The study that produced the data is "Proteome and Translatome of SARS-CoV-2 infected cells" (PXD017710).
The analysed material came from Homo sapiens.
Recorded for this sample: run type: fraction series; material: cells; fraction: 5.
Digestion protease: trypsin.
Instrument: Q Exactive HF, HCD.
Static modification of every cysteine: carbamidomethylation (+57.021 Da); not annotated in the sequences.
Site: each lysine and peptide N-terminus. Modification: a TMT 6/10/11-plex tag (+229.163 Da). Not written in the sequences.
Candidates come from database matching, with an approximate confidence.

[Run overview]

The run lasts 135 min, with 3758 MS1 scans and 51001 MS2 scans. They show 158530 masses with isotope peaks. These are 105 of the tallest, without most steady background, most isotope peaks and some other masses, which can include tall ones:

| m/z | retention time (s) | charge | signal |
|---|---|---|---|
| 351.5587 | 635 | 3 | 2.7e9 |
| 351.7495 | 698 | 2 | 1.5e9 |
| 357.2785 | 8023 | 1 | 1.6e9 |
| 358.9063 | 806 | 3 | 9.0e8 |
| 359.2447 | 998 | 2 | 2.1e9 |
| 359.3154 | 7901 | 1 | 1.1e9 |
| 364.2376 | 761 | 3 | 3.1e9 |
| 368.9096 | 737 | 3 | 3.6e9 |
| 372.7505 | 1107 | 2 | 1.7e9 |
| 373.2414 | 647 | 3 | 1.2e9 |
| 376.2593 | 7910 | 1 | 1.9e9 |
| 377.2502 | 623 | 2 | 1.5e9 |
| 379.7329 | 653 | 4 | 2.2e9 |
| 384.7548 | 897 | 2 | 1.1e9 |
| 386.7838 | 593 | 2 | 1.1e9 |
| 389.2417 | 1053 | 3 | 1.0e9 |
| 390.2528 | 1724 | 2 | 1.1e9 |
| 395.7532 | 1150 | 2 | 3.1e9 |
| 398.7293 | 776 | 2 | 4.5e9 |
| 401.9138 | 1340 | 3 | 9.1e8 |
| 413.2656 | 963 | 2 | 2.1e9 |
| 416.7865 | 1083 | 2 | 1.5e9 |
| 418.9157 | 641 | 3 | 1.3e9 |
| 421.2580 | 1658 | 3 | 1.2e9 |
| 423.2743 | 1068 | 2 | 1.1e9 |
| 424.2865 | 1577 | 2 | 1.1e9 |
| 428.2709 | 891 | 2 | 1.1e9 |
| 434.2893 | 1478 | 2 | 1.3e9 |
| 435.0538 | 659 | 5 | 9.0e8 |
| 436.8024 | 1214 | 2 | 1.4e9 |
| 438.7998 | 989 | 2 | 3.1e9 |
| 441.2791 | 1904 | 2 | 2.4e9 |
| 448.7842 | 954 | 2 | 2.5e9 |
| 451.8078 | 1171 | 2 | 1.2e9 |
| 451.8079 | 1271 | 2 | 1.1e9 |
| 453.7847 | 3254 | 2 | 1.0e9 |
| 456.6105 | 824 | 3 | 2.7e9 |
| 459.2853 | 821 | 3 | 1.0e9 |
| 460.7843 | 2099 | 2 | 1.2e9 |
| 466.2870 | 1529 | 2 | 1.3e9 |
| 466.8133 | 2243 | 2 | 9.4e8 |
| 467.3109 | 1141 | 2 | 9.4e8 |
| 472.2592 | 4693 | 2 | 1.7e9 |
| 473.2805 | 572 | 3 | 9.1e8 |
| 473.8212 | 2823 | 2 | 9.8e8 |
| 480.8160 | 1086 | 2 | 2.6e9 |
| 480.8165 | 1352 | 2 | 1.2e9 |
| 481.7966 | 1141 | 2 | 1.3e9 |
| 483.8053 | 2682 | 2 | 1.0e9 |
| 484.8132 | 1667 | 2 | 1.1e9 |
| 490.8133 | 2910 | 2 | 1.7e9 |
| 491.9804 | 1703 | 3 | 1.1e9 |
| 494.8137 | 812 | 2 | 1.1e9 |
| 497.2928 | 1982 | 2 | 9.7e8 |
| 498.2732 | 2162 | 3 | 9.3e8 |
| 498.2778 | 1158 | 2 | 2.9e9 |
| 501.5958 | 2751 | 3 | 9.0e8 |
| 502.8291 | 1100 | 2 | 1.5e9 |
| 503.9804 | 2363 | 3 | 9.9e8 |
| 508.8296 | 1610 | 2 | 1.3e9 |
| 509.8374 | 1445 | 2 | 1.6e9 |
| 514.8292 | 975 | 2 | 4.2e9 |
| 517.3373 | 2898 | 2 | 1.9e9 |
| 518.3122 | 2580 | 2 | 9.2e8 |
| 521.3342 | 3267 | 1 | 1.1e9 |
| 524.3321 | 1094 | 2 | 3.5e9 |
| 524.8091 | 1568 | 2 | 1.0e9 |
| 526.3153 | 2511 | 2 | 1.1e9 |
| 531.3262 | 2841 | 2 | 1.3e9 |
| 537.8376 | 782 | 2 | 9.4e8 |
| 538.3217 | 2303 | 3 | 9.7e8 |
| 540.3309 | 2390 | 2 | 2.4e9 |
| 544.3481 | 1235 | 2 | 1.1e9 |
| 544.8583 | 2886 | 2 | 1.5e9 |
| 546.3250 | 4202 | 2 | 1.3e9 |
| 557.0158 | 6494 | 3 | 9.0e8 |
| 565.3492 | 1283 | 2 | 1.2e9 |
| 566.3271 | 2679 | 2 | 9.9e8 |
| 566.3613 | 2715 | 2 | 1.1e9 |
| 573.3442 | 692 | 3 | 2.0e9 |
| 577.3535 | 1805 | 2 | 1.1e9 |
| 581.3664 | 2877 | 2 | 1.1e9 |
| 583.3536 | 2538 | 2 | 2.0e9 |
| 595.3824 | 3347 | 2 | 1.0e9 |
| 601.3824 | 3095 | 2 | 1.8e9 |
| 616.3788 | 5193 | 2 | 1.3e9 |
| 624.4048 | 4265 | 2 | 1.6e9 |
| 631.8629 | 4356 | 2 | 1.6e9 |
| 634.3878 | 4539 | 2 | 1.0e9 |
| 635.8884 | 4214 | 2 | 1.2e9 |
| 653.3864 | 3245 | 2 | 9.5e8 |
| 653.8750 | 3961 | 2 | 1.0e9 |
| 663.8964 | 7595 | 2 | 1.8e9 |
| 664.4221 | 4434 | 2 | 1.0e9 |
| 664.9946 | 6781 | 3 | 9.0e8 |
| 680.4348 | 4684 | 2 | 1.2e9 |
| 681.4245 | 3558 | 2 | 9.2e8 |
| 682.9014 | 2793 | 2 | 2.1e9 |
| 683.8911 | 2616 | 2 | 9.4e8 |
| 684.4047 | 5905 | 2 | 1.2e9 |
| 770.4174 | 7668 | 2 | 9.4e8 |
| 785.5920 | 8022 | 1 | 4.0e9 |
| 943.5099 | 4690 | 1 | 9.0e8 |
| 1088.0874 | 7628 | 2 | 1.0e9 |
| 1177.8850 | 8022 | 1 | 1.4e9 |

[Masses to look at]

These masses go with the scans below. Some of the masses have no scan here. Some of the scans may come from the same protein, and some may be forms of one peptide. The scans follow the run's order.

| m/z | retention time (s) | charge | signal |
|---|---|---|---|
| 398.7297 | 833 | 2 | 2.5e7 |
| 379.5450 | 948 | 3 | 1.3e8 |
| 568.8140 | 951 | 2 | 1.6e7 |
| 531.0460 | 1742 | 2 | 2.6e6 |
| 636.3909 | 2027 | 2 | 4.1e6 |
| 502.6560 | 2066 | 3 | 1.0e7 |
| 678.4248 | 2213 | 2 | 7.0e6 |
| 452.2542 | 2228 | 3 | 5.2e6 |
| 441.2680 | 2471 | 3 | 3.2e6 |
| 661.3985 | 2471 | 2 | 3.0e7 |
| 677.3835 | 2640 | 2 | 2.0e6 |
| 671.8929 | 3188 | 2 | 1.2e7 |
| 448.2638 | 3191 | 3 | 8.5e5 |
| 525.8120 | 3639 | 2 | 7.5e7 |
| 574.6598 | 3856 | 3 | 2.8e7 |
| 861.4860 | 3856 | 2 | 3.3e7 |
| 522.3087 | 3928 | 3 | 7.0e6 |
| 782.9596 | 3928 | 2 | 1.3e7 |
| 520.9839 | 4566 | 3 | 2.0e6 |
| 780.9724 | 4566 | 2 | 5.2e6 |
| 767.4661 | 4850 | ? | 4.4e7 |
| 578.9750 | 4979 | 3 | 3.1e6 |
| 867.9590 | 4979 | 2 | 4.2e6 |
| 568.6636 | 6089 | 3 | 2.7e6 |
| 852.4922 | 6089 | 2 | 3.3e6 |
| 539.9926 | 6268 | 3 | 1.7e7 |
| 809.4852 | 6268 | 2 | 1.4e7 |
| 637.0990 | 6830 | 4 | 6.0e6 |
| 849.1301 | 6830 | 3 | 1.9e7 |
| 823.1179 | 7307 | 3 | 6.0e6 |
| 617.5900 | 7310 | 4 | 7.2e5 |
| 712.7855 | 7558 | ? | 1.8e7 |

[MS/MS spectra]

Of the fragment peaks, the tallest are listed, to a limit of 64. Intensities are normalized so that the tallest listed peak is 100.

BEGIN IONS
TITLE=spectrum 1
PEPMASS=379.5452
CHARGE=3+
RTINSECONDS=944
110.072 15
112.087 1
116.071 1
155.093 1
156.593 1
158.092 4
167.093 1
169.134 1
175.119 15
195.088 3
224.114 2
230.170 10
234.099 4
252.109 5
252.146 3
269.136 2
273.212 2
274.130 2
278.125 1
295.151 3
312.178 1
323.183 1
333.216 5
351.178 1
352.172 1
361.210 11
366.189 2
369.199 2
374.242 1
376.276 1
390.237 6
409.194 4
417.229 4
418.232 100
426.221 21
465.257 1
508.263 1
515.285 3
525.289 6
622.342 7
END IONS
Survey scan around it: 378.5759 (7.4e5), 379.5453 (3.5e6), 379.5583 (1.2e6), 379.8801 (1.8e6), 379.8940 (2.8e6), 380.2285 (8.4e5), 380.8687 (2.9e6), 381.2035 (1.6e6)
Suggested sequence: MGPPVGGHR
Match confidence: 99%
Alternatives: none in contention
From: Heterogeneous nuclear ribonucleoprotein L (HNRNPL, P14866)
Ions assigned: 110.072 is immonium H, 112.087 is immonium R-NH3, 156.593 is y2²⁺, 158.092 is y1-NH3, 167.093 is int GH-CO, 175.119 is y1, 195.088 is int GH, 230.170 is whole tag, 252.109 is int GGH, 295.151 is y2-NH3, 312.178 is y2, 333.216 is a1, 351.178 is int VGGH, 352.172 is y3-NH3, 361.210 is b1, 369.199 is y3, 390.237 is a2, 409.194 is y4-NH3, 418.232 is b2, 426.221 is y4, 508.263 is y5-NH3, 515.285 is b3, 525.289 is y5, 622.342 is y6

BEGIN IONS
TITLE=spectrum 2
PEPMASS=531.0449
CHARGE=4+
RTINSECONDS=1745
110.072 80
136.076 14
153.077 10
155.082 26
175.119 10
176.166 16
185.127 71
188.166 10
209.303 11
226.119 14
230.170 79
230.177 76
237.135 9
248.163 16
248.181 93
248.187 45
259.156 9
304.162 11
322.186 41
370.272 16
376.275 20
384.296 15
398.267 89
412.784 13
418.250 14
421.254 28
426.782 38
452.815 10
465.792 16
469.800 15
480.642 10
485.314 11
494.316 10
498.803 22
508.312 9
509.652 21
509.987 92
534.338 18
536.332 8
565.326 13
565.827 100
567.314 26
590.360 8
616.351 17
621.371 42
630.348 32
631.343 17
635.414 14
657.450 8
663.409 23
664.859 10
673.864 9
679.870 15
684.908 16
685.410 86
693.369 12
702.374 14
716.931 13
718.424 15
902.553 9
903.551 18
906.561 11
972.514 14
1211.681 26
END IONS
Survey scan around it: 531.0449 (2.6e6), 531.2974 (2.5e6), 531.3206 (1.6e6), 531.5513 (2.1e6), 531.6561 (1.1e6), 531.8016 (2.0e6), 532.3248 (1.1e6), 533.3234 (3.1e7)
Suggested sequence: no reliable match

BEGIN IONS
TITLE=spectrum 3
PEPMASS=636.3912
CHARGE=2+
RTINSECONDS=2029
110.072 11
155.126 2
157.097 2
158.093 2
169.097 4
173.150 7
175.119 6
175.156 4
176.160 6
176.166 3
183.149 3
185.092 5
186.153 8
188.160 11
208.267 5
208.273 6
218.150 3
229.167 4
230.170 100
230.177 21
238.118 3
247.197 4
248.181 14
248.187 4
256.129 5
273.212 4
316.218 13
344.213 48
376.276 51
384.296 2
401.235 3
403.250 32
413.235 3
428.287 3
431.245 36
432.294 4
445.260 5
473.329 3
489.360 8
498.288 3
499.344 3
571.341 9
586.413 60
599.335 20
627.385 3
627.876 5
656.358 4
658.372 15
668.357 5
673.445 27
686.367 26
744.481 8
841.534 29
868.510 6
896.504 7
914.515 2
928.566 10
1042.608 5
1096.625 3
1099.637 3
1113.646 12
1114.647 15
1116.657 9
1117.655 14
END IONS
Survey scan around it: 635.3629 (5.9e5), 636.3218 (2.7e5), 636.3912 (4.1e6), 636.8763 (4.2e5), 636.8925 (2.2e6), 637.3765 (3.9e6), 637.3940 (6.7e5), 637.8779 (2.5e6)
Suggested sequence: NSPASPLK
Match confidence: 99%
Alternatives: none in contention
From: A-kinase anchor protein 10, mitochondrial (AKAP10, O43572)
Ions assigned: 157.097 is int SP-CO, 169.097 is int PA, 185.092 is int SP, 230.170 is whole tag, 238.118 is int SPA-H2O, 256.129 is int SPA, 316.218 is a1, 344.213 is b1, 376.276 is y1, 403.250 is a2, 413.235 is b2-H2O, 431.245 is b2, 489.360 is y2, 571.341 is a4, 586.413 is y3, 599.335 is b4, 627.385 is parent-H2O²⁺, 627.876 is parent-NH3²⁺, 658.372 is a5, 668.357 is b5-H2O, 673.445 is y4, 686.367 is b5, 744.481 is y5, 841.534 is y6, 868.510 is a7, 896.504 is b7, 928.566 is y7

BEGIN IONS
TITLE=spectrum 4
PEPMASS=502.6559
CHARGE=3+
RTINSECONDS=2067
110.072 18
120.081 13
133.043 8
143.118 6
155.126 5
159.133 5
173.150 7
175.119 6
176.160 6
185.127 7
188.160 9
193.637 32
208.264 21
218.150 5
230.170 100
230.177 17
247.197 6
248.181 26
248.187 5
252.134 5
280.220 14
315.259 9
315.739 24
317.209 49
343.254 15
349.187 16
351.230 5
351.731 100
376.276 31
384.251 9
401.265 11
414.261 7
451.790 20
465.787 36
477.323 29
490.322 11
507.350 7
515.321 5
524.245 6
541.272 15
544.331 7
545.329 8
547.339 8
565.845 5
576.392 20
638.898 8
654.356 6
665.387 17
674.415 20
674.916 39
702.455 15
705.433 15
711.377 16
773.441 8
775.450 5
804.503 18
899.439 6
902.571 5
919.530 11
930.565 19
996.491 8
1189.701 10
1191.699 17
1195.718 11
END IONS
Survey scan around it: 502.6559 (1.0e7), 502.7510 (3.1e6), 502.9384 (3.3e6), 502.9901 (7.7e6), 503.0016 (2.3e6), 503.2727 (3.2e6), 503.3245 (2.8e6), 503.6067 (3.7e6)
Suggested sequence: KDVEVTK
Match confidence: 99%
Alternatives: none in contention
From: Electrogenic aspartate/glutamate antiporter SLC25A13, mitochondrial (SLC25A13, Q9UJS0) (or a close relative)
Ions assigned: 230.170 is whole tag, 351.731 is b2²⁺, 376.276 is y1, 401.265 is b3²⁺, 465.787 is b4²⁺, 477.323 is y2, 515.321 is b5²⁺, 565.845 is b6²⁺, 576.392 is y3, 702.455 is b2, 705.433 is y4, 804.503 is y5, 902.571 is a4, 919.530 is y6, 930.565 is b4

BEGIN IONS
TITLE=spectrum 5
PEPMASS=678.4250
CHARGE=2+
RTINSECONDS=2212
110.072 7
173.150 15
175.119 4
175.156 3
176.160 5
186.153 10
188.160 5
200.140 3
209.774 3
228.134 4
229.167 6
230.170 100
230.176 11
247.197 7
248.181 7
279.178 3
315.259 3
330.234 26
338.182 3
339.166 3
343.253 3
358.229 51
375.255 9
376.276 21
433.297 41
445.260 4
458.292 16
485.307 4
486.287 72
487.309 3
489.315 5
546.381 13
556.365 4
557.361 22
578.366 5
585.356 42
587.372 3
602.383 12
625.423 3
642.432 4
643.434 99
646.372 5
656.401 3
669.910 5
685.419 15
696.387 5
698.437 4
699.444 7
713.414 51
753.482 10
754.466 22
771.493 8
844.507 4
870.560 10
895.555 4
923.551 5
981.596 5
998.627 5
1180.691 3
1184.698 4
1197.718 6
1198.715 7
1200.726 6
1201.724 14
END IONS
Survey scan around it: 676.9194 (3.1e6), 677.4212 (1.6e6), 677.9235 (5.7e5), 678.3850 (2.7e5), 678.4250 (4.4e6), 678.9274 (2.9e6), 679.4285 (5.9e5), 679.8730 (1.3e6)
Suggested sequence: QQVQPLGK
Match confidence: 99%
Alternatives: none in contention
From: Coiled-coil domain-containing protein 137 (CCDC137, Q6PK04)
Ions assigned: 200.140 is int QV-CO, 228.134 is int QV, 230.170 is whole tag, 330.234 is a1, 358.229 is b1, 376.276 is y1, 433.297 is y2, 458.292 is a2, 486.287 is b2, 546.381 is y3, 557.361 is a3, 585.356 is b3, 625.423 is y4-H2O, 643.434 is y4, 669.910 is parent-NH3²⁺, 685.419 is a4, 696.387 is b4-NH3, 713.414 is b4, 754.466 is y5-NH3, 771.493 is y5, 870.560 is y6, 895.555 is a6, 923.551 is b6, 981.596 is y7-NH3, 998.627 is y7

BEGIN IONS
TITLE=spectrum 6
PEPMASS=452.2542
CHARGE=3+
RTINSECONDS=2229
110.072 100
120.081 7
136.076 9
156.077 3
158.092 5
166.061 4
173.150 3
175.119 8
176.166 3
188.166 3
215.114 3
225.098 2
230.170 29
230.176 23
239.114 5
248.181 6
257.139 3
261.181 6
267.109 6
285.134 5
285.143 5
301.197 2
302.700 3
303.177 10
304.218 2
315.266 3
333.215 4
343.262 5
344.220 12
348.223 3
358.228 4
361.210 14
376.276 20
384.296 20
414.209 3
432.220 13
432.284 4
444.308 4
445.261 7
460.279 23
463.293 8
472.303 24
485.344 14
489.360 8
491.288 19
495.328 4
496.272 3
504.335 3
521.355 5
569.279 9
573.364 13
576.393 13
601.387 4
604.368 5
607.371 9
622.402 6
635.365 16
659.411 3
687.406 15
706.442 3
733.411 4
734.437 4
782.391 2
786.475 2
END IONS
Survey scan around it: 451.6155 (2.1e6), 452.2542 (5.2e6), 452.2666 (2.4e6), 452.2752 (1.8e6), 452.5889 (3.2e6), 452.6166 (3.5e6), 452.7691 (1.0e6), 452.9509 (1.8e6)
Suggested sequence: MVINVHEAGR
Match confidence: 99%
Alternatives: none in contention
From: Hepatocyte growth factor receptor (MET, P08581)
Ions assigned: 110.072 is immonium H, 158.092 is y1-NH3, 175.119 is y1, 215.114 is y2-NH3, 230.170 is whole tag, 285.143 is y5²⁺, 303.177 is y3, 333.215 is a1, 361.210 is b1, 414.209 is y4-H2O, 432.220 is y4, 432.284 is a2, 460.279 is b2, 569.279 is y5, 573.364 is b3, 659.411 is a4, 687.406 is b4, 782.391 is y7, 786.475 is b5

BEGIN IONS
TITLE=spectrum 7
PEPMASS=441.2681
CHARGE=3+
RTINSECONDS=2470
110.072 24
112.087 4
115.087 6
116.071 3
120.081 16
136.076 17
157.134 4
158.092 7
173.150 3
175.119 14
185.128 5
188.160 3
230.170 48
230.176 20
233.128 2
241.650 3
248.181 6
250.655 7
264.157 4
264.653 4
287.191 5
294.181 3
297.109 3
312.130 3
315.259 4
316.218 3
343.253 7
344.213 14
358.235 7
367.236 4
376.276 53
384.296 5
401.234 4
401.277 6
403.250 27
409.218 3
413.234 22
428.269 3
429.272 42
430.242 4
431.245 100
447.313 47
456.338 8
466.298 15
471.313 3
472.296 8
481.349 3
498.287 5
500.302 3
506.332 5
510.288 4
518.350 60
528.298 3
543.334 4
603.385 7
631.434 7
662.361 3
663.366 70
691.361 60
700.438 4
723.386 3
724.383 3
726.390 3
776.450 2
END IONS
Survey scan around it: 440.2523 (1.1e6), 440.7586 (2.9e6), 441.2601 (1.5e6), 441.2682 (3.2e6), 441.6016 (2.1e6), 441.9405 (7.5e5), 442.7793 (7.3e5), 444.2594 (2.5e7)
Suggested sequence: GGSPYIAAK
Match confidence: 99%
Alternatives: none in contention
From: Mitochondrial import inner membrane translocase subunit TIM14 (DNAJC19, Q96DA6)
Ions assigned: 136.076 is immonium Y, 157.134 is int IA-CO, 185.128 is int IA, 230.170 is whole tag, 287.191 is b1, 316.218 is y4²⁺, 344.213 is b2, 376.276 is y1, 403.250 is a3, 413.234 is b3-H2O, 431.245 is b3, 447.313 is y2, 500.302 is a4, 510.288 is b4-H2O, 518.350 is y3, 528.298 is b4, 631.434 is y4, 663.366 is a5, 691.361 is b5

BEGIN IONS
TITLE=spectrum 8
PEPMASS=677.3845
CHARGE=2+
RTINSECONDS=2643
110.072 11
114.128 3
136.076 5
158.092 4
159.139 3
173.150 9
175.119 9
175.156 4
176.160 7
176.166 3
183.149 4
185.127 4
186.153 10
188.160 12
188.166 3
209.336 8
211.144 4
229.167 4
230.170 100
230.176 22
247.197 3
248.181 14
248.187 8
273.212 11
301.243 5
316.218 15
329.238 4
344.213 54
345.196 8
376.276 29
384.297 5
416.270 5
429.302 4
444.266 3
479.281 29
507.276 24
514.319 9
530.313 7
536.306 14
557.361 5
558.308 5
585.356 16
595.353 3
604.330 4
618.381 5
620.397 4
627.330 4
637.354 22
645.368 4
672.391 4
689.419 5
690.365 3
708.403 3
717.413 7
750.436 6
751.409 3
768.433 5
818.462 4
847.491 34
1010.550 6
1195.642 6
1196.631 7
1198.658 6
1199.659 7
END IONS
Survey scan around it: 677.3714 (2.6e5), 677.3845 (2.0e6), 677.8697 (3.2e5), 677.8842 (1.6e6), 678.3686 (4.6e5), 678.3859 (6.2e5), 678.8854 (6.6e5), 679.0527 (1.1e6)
Suggested sequence: NYPLTCK
Match confidence: 99%
Alternatives: none in contention
From: F-BAR and double SH3 domains protein 2 (FCHSD2, O94868)
Ions assigned: 136.076 is immonium Y, 230.170 is whole tag, 316.218 is a1, 344.213 is b1, 376.276 is y1, 479.281 is a2, 507.276 is b2, 536.306 is y2, 604.330 is b3, 637.354 is y3, 689.419 is a4, 717.413 is b4, 750.436 is y4, 818.462 is b5, 847.491 is y5, 1010.550 is y6

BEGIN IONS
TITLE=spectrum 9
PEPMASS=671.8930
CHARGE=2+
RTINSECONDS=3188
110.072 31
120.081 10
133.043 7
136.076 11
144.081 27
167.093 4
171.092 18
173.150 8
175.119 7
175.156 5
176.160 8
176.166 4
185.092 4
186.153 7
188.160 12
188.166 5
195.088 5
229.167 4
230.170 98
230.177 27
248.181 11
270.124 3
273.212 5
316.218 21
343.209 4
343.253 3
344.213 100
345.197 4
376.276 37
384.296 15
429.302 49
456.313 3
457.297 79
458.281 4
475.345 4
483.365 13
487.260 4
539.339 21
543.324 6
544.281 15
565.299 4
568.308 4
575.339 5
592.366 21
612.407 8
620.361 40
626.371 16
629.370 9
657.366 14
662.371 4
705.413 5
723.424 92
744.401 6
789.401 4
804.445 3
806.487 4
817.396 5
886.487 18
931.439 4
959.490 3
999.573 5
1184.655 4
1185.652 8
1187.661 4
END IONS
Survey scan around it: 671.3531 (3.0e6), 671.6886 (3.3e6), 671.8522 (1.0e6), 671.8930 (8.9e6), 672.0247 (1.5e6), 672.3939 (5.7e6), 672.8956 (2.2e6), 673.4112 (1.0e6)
Suggested sequence: NLYPSYK
Match confidence: 99%
Alternatives: none in contention
From: Guanine deaminase (GDA, Q9Y2T3)
Ions assigned: 136.076 is immonium Y, 185.092 is int PS, 230.170 is whole tag, 316.218 is a1, 344.213 is b1, 376.276 is y1, 429.302 is a2, 457.297 is b2, 539.339 is y2, 592.366 is a3, 620.361 is b3, 626.371 is y3, 705.413 is y4-H2O, 723.424 is y4, 804.445 is b5, 886.487 is y5, 999.573 is y6

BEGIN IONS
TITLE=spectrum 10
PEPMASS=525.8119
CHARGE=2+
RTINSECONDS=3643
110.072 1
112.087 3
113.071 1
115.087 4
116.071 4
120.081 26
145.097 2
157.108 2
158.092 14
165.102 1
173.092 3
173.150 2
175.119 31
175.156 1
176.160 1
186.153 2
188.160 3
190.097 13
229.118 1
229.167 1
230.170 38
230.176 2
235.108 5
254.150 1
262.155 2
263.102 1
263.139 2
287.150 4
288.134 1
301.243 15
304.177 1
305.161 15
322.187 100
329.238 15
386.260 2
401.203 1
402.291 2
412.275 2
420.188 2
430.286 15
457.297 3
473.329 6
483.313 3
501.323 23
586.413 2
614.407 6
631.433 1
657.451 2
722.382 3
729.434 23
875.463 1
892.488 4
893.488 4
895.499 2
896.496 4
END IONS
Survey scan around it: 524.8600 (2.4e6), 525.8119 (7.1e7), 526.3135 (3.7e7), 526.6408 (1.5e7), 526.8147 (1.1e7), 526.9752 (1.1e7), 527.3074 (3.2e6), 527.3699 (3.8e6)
Suggested sequence: VTAIDFR
Match confidence: 99%
Alternatives: none in contention
From: Electrogenic aspartate/glutamate antiporter SLC25A13, mitochondrial (SLC25A13, Q9UJS0)
Ions assigned: 112.087 is immonium R-NH3, 120.081 is immonium F, 145.097 is int TA-CO, 157.108 is y1-H2O, 158.092 is y1-NH3, 173.092 is int TA, 175.119 is y1, 229.118 is int ID, 230.170 is whole tag, 235.108 is int DF-CO, 263.102 is int DF, 301.243 is a1, 304.177 is y2-H2O, 305.161 is y2-NH3, 322.187 is y2, 329.238 is b1, 401.203 is int TAID, 402.291 is a2, 412.275 is b2-H2O, 420.188 is y3-NH3, 430.286 is b2, 473.329 is a3, 483.313 is b3-H2O, 501.323 is b3, 586.413 is a4, 614.407 is b4, 722.382 is y6, 729.434 is b5

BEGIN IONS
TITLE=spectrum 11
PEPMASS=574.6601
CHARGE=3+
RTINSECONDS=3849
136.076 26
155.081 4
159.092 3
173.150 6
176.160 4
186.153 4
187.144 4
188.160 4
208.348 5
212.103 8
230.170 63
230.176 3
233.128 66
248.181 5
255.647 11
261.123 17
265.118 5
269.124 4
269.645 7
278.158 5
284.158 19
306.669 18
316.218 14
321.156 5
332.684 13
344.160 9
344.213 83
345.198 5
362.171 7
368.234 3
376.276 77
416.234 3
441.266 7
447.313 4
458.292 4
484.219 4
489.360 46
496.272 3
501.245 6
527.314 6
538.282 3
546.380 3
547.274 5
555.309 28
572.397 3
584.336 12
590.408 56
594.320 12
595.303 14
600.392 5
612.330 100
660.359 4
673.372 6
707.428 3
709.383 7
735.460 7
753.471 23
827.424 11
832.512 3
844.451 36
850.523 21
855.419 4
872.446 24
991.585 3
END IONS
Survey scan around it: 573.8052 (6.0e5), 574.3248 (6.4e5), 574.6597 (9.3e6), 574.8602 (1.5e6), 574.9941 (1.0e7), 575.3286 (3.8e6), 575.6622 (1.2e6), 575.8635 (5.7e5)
Suggested sequence: NPNGPYPYTLK
Match confidence: 99%
Alternatives: none in contention
From: Heterogeneous nuclear ribonucleoprotein L (HNRNPL, P14866)
Ions assigned: 136.076 is immonium Y, 155.081 is int GP, 212.103 is int PN, 230.170 is whole tag, 233.128 is int PY-CO, 261.123 is int PY, 265.118 is int YT, 269.124 is int PNG, 316.218 is a1, 344.160 is int PYT-H2O, 344.213 is b1, 362.171 is int PYT, 368.234 is y4-H2O²⁺, 376.276 is y1, 441.266 is b2, 489.360 is y2, 527.314 is a3, 538.282 is b3-NH3, 555.309 is b3, 572.397 is y3-H2O, 584.336 is y8²⁺, 590.408 is y3, 594.320 is b4-H2O, 595.303 is b4-NH3, 612.330 is b4, 709.383 is b5, 735.460 is y4-H2O, 753.471 is y4, 832.512 is y5-H2O, 844.451 is a6, 850.523 is y5, 855.419 is b6-NH3, 872.446 is b6

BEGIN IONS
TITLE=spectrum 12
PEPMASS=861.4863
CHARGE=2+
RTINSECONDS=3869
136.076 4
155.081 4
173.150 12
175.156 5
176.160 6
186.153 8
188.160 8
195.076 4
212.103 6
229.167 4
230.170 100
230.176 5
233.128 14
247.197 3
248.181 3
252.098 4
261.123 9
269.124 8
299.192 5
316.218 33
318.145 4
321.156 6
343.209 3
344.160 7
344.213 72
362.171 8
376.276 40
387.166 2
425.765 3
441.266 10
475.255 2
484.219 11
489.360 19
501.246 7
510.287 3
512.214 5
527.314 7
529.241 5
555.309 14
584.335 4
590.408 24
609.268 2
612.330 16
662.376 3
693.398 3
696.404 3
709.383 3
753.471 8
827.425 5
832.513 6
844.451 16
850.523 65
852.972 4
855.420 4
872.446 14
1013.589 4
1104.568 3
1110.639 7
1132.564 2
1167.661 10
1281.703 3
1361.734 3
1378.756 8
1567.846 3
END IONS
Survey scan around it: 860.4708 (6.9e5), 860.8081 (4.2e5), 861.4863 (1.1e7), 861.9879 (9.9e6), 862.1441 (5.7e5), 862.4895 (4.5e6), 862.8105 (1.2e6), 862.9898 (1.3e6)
Same neutral mass as scan 11, at another charge and at about the same time. Recurring here: scan 11's b5, b6, y1, y2, y3, y4, y5 and y8²⁺.
Suggested sequence: NPNGPYPYTLK
Match confidence: 99%
Alternatives: none in contention
From: Heterogeneous nuclear ribonucleoprotein L (HNRNPL, P14866)
Ions assigned: 136.076 is immonium Y, 155.081 is int GP, 212.103 is int PN, 230.170 is whole tag, 233.128 is int PY-CO, 261.123 is int PY, 269.124 is int PNG, 316.218 is a1, 318.145 is int GPY, 344.160 is int PYT-H2O, 344.213 is b1, 362.171 is int PYT, 376.276 is y1, 425.765 is y5²⁺, 441.266 is b2, 475.255 is int PYTL, 489.360 is y2, 527.314 is a3, 529.241 is int PNGPY, 555.309 is b3, 584.335 is y8²⁺, 590.408 is y3, 612.330 is b4, 709.383 is b5, 753.471 is y4, 832.513 is y5-H2O, 844.451 is a6, 850.523 is y5, 852.972 is parent-NH3²⁺, 855.420 is b6-NH3, 872.446 is b6, 1013.589 is y6, 1104.568 is a8, 1110.639 is y7, 1132.564 is b8, 1167.661 is y8, 1281.703 is y9, 1361.734 is y10-NH3, 1378.756 is y10

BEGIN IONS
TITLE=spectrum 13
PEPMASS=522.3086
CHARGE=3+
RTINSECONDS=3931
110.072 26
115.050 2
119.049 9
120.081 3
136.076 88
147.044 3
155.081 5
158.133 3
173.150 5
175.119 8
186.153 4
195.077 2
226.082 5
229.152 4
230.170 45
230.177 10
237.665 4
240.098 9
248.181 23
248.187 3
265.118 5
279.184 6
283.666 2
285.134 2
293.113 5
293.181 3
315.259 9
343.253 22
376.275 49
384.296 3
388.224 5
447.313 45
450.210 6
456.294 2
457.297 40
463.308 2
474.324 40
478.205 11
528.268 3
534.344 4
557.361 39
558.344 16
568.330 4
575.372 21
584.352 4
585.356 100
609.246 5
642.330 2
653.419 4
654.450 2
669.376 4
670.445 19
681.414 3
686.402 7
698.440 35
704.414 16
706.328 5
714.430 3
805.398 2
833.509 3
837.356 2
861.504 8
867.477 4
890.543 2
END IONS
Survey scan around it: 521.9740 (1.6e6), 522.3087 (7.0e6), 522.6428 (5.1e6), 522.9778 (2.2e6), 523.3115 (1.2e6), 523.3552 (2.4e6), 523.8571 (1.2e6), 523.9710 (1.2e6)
Suggested sequence: INQLYEQAK
Match confidence: 99%
Alternatives: none in contention
From: Fermitin family homolog 2 (FERMT2, Q96AC1)
Ions assigned: 136.076 is immonium Y, 230.170 is whole tag, 265.118 is int YE-CO, 293.113 is int YE, 315.259 is a1, 343.253 is b1, 376.275 is y1, 447.313 is y2, 457.297 is b2, 557.361 is a3, 558.344 is y3-NH3, 568.330 is b3-NH3, 575.372 is y3, 585.356 is b3, 670.445 is a4, 681.414 is b4-NH3, 686.402 is y4-H2O, 698.440 is b4, 704.414 is y4, 833.509 is a5, 861.504 is b5, 867.477 is y5

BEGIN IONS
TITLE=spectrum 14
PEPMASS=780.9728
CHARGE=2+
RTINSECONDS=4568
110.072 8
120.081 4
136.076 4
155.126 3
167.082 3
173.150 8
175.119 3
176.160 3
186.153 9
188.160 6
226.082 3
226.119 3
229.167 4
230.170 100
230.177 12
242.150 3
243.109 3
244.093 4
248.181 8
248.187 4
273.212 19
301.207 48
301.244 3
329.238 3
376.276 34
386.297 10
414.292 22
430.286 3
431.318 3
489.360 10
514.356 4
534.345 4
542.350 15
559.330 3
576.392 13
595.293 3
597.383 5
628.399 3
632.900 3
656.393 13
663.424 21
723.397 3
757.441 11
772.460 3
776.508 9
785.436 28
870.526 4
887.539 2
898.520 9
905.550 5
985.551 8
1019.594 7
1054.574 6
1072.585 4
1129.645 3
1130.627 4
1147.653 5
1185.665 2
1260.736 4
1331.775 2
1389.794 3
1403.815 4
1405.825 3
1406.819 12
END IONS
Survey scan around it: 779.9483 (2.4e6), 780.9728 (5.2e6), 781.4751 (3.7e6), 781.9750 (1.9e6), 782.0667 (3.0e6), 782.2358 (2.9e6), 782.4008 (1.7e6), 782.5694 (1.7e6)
Suggested sequence: AIQNEISSLK
Match confidence: 99%
Alternatives: none in contention
From: Isoform 8 of Plectin (PLEC, Q15149-8)
Ions assigned: 226.082 is int NE-H2O, 230.170 is whole tag, 242.150 is int IQ, 243.109 is int QN, 244.093 is int NE, 273.212 is a1, 301.207 is b1, 376.276 is y1, 386.297 is a2, 414.292 is b2, 489.360 is y2, 514.356 is a3, 542.350 is b3, 576.392 is y3, 628.399 is a4, 656.393 is b4, 663.424 is y4, 757.441 is a5, 772.460 is parent-NH3²⁺, 776.508 is y5, 785.436 is b5, 870.526 is a6, 887.539 is y6-H2O, 898.520 is b6, 905.550 is y6, 985.551 is b7, 1019.594 is y7, 1054.574 is b8-H2O, 1072.585 is b8, 1129.645 is y8-H2O, 1130.627 is y8-NH3, 1147.653 is y8, 1185.665 is b9, 1260.736 is y9

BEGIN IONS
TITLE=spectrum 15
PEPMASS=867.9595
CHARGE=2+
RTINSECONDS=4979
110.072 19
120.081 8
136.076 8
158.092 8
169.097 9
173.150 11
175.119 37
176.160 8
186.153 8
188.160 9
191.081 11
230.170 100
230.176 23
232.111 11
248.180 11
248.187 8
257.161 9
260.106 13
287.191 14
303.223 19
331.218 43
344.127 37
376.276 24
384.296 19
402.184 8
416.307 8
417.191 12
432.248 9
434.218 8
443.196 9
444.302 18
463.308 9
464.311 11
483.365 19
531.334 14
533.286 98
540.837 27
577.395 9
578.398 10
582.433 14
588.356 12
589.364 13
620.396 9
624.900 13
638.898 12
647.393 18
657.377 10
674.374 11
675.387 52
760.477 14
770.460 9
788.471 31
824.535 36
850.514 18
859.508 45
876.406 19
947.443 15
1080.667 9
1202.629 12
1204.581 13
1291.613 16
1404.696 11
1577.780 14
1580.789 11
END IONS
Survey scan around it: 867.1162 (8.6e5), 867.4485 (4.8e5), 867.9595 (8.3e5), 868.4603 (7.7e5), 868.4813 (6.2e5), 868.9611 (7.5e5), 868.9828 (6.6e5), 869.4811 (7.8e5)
Suggested sequence: TLSGSIAPMDVCVR
Match confidence: 99%
Alternatives: none in contention
From: N-acetylglucosamine-6-phosphate deacetylase (AMDHD2, Q9Y303)
Ions assigned: 158.092 is y1-NH3, 169.097 is int AP, 175.119 is y1, 230.170 is whole tag, 232.111 is int VC-CO, 257.161 is y2-NH3, 260.106 is int VC, 303.223 is a1, 331.218 is b1, 344.127 is int PMD, 416.307 is a2, 417.191 is y3-NH3, 434.218 is y3, 443.196 is int PMDV, 444.302 is b2, 531.334 is b3, 533.286 is y4, 588.356 is b4, 647.393 is a5, 657.377 is b5-H2O, 675.387 is b5, 760.477 is a6, 770.460 is b6-H2O, 788.471 is b6, 859.508 is b7, 876.406 is y7, 947.443 is y8, 1202.629 is b10, 1204.581 is y11, 1291.613 is y12, 1404.696 is y13

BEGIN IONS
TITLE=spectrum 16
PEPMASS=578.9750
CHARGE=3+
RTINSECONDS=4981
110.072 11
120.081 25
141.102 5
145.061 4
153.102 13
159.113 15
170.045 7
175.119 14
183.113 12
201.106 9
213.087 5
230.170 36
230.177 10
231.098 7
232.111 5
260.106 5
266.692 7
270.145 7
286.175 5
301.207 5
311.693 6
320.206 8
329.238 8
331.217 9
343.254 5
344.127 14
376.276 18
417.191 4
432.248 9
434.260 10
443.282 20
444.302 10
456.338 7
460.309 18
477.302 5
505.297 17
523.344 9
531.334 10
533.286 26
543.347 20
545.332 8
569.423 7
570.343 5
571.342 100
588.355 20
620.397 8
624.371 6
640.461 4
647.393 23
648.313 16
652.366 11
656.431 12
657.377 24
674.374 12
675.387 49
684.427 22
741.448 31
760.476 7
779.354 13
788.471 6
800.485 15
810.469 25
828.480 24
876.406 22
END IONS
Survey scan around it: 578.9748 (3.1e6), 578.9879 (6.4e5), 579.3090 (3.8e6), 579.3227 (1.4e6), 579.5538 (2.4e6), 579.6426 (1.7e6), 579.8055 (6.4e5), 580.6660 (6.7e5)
The same neutral mass as scan 15, at another charge and at about the same time. Recurring here: that scan's b2, b3, b4, b5, b6, y1, y4 and y7.
Suggested sequence: TLSGSIAPMDVCVR
Match confidence: 99%
Alternatives: none in contention
From: N-acetylglucosamine-6-phosphate deacetylase (AMDHD2, Q9Y303)
Ions assigned: 175.119 is y1, 230.170 is whole tag, 331.217 is b1, 344.127 is int PMD, 417.191 is y3-NH3, 444.302 is b2, 531.334 is b3, 533.286 is y4, 570.343 is b4-H2O, 588.355 is b4, 647.393 is a5, 648.313 is y5, 657.377 is b5-H2O, 675.387 is b5, 760.476 is a6, 779.354 is y6, 788.471 is b6, 876.406 is y7

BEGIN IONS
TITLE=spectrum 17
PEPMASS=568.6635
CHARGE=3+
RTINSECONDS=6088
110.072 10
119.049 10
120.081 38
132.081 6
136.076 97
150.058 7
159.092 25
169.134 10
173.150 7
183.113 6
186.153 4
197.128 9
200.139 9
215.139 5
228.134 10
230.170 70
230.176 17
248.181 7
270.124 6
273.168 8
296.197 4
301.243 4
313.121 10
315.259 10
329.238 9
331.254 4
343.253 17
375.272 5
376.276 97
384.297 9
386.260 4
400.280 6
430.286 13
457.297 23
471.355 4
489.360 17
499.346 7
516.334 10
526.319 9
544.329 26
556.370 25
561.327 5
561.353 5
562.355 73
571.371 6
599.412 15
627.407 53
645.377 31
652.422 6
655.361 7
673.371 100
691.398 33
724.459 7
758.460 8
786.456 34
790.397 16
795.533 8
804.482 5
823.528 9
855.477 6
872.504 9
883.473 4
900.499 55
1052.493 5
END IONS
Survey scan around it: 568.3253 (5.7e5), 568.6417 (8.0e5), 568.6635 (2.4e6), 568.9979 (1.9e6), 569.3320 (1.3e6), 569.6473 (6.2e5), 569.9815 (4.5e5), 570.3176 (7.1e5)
Suggested sequence: LNSELNIEWK
Match confidence: 99%
Alternatives: none in contention
From: Hepatocyte growth factor receptor (MET, P08581)
Ions assigned: 159.092 is immonium W, 200.139 is int LN-CO, 228.134 is int LN, 230.170 is whole tag, 273.168 is y2-NH3²⁺, 315.259 is a1, 343.253 is b1, 376.276 is y1, 457.297 is b2, 516.334 is a3, 526.319 is b3-H2O, 544.329 is b3, 562.355 is y2, 645.377 is a4, 655.361 is b4-H2O, 673.371 is b4, 691.398 is y3, 758.460 is a5, 786.456 is b5, 804.482 is y4, 872.504 is a6, 883.473 is b6-NH3, 900.499 is b6

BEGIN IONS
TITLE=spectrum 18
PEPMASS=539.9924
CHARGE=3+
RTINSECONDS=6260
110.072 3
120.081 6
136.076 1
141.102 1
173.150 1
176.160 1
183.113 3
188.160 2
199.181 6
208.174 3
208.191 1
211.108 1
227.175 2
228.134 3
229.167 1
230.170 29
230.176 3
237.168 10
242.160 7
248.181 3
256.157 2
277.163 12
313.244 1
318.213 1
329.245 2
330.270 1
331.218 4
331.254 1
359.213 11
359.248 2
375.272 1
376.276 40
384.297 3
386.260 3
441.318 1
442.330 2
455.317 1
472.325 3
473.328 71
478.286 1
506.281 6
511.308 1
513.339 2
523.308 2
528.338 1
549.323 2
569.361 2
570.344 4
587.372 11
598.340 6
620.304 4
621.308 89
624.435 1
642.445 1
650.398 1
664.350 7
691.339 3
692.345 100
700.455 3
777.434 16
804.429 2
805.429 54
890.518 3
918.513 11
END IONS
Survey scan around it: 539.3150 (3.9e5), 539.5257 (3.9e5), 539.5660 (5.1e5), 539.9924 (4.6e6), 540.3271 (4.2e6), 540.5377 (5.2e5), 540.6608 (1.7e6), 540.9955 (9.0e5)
Suggested sequence: EFDAILINPK
Match confidence: 99%
Alternatives: none in contention
From: Guanine deaminase (GDA, Q9Y2T3)
Ions assigned: 120.081 is immonium F, 199.181 is int IL-CO, 227.175 is int IL, 228.134 is int IN, 230.170 is whole tag, 237.168 is y2²⁺, 331.218 is a1, 359.213 is b1, 359.248 is y1-NH3, 376.276 is y1, 455.317 is y2-H2O, 473.328 is y2, 478.286 is a2, 506.281 is b2, 569.361 is y3-H2O, 570.344 is y3-NH3, 587.372 is y3, 621.308 is b3, 664.350 is a4, 692.345 is b4, 700.455 is y4, 777.434 is a5, 805.429 is b5, 890.518 is a6, 918.513 is b6

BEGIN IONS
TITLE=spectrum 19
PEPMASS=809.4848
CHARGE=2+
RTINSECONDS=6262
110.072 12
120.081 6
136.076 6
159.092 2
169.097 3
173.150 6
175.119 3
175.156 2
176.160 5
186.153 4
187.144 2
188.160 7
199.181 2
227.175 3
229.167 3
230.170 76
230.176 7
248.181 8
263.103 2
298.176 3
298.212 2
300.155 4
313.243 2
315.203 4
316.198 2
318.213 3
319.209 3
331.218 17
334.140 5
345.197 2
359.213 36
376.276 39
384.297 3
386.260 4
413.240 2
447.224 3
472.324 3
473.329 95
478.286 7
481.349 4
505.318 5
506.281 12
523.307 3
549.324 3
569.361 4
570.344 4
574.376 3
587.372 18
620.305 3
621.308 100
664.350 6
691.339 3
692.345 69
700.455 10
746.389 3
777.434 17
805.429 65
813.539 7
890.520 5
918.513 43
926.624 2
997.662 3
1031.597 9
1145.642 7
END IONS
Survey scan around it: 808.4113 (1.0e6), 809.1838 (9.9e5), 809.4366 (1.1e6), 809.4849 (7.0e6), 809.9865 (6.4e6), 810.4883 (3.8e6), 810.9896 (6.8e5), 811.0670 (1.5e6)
Same neutral mass as scan 18, at another charge and at about the same time. Shared peaks include that scan's b3, b4, b5, b6, y1, y2, y3 and y4.
Suggested sequence: EFDAILINPK
Match confidence: 99%
Alternatives: none in contention
From: Guanine deaminase (GDA, Q9Y2T3)
Ions assigned: 120.081 is immonium F, 199.181 is int IL-CO, 227.175 is int IL, 230.170 is whole tag, 263.103 is int FD, 298.212 is int AIL, 300.155 is int DAI, 331.218 is a1, 334.140 is int FDA, 359.213 is b1, 376.276 is y1, 413.240 is int DAIL, 447.224 is int FDAI, 473.329 is y2, 478.286 is a2, 506.281 is b2, 569.361 is y3-H2O, 570.344 is y3-NH3, 587.372 is y3, 621.308 is b3, 664.350 is a4, 692.345 is b4, 700.455 is y4, 777.434 is a5, 805.429 is b5, 813.539 is y5, 890.520 is a6, 918.513 is b6, 926.624 is y6, 997.662 is y7, 1031.597 is b7, 1145.642 is b8

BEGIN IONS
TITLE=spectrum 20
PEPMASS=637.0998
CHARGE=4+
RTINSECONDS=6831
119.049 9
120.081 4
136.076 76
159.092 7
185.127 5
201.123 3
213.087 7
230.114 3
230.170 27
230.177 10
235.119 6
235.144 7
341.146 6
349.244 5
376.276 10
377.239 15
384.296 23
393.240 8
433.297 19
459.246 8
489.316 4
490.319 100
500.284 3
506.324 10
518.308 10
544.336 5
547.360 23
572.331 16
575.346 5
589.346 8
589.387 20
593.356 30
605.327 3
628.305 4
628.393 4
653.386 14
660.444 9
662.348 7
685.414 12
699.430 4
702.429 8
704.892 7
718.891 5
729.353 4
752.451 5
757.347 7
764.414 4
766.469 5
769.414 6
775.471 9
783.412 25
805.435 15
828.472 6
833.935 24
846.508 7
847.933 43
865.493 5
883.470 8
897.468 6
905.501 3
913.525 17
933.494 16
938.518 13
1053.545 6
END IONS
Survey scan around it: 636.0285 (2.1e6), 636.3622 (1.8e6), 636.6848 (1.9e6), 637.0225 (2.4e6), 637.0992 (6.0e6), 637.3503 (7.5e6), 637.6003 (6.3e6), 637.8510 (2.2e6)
Suggested sequence: FLYLGDDRNIEEVYVGGK
Match confidence: 99%
Alternatives: none in contention
From: Guanine deaminase (GDA, Q9Y2T3)
Ions assigned: 120.081 is immonium F, 136.076 is immonium Y, 230.170 is whole tag, 349.244 is a1, 376.276 is y1, 377.239 is b1, 433.297 is y2, 490.319 is b2, 589.387 is y4, 605.327 is b8²⁺, 653.386 is b3, 662.348 is b9²⁺, 718.891 is b10²⁺, 752.451 is y5, 766.469 is b4, 783.412 is b11²⁺, 847.933 is b12²⁺, 897.468 is b13²⁺, 938.518 is b6, 1053.545 is b7

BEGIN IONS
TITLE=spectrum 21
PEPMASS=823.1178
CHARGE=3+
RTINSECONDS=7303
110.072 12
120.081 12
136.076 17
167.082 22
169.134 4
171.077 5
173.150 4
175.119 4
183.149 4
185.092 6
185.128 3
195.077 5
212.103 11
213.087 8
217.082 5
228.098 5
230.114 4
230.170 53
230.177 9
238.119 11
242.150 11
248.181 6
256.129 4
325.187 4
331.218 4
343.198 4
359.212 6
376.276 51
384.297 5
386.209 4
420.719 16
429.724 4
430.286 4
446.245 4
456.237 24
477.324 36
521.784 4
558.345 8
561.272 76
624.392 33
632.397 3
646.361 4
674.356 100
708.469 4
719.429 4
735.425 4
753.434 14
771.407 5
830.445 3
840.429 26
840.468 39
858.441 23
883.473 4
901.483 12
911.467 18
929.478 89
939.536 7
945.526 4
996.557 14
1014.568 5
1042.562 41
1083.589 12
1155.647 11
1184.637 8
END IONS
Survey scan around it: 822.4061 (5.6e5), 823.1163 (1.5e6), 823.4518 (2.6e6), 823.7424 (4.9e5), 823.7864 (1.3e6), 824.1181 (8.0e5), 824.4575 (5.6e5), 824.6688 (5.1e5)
Suggested sequence: ESDLPSAILQTSGVSEFTK
Match confidence: 99%
Alternatives: none in contention
From: Cell division cycle 5-like protein (CDC5L, Q99459)
Ions assigned: 120.081 is immonium F, 167.082 is int PS-H2O, 185.092 is int PS, 185.128 is int AI, 212.103 is int QT-H2O, 217.082 is int SE, 230.114 is int QT, 230.170 is whole tag, 238.119 is int PSA-H2O, 242.150 is int LQ, 256.129 is int PSA, 325.187 is int LQT-H2O, 331.218 is a1, 343.198 is int LQT, 359.212 is b1, 376.276 is y1, 446.245 is b2, 477.324 is y2, 561.272 is b3, 624.392 is y3, 646.361 is a4, 674.356 is b4, 735.425 is y4-H2O, 753.434 is y4, 771.407 is b5, 830.445 is a6, 840.429 is b6-H2O, 840.468 is y5, 858.441 is b6, 901.483 is a7, 911.467 is b7-H2O, 929.478 is b7, 939.536 is y6, 945.526 is y16-NH3²⁺, 996.557 is y7, 1014.568 is a8, 1042.562 is b8, 1083.589 is y8, 1155.647 is b9, 1184.637 is y9

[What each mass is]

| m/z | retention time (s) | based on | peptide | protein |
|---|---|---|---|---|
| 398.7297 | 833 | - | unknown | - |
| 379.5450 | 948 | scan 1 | MGPPVGGHR | HNRNPL |
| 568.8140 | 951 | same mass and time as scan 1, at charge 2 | MGPPVGGHR | HNRNPL |
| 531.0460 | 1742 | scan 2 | unknown | - |
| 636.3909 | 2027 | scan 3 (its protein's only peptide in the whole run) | NSPASPLK | AKAP10 (rests on one peptide) |
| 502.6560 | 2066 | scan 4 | KDVEVTK | SLC25A13 (or a close relative) |
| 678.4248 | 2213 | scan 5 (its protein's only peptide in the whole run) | QQVQPLGK | CCDC137 (rests on one peptide) |
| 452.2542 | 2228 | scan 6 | MVINVHEAGR | MET |
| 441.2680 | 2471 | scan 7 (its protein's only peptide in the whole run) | GGSPYIAAK | DNAJC19 (rests on one peptide) |
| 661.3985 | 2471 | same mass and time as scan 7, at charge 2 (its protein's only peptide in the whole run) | GGSPYIAAK | DNAJC19 (rests on one peptide) |
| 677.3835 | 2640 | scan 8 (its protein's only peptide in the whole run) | NYPLTCK | FCHSD2 (rests on one peptide) |
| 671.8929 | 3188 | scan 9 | NLYPSYK | GDA |
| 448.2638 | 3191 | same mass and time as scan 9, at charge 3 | NLYPSYK | GDA |
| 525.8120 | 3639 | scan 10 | VTAIDFR | SLC25A13 |
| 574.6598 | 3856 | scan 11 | NPNGPYPYTLK | HNRNPL |
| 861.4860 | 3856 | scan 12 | NPNGPYPYTLK | HNRNPL |
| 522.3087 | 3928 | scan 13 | INQLYEQAK | FERMT2 |
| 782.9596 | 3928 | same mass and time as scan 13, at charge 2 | INQLYEQAK | FERMT2 |
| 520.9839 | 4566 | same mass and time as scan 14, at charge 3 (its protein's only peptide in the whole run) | AIQNEISSLK | PLEC (rests on one peptide) |
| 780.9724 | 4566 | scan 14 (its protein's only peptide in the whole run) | AIQNEISSLK | PLEC (rests on one peptide) |
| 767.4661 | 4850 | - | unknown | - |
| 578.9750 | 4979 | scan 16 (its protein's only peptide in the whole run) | TLSGSIAPMDVCVR | AMDHD2 (rests on one peptide) |
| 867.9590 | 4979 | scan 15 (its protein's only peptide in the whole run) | TLSGSIAPMDVCVR | AMDHD2 (rests on one peptide) |
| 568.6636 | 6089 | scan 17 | LNSELNIEWK | MET |
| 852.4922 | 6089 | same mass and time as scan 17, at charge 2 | LNSELNIEWK | MET |
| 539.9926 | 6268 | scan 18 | EFDAILINPK | GDA |
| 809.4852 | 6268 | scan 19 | EFDAILINPK | GDA |
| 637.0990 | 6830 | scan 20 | FLYLGDDRNIEEVYVGGK | GDA |
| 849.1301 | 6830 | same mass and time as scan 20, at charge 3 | FLYLGDDRNIEEVYVGGK | GDA |
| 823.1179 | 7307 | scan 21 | ESDLPSAILQTSGVSEFTK | CDC5L |
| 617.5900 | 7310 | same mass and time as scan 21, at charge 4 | ESDLPSAILQTSGVSEFTK | CDC5L |
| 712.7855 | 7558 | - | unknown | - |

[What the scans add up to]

- Scans 1, 11 and 12: 2 peptides of Heterogeneous nuclear ribonucleoprotein L (HNRNPL, P14866). These scans cover residues 345-353 and 569-579 of its 589 residues.
- Scans 4 and 10: 2 peptides of Electrogenic aspartate/glutamate antiporter SLC25A13, mitochondrial (SLC25A13, Q9UJS0). These scans cover residues 178-184 and 245-251 of its 675 residues. 1 of the peptides could also come from a close relative.
- Scans 6 and 17: 2 peptides of Hepatocyte growth factor receptor (MET, P08581). These scans cover residues 775-784 and 903-912 of its 1390 residues.
- Scans 9, 18, 19 and 20: 3 peptides of Guanine deaminase (GDA, Q9Y2T3). These scans cover residues 253-259, 394-403 and 428-445 of its 454 residues.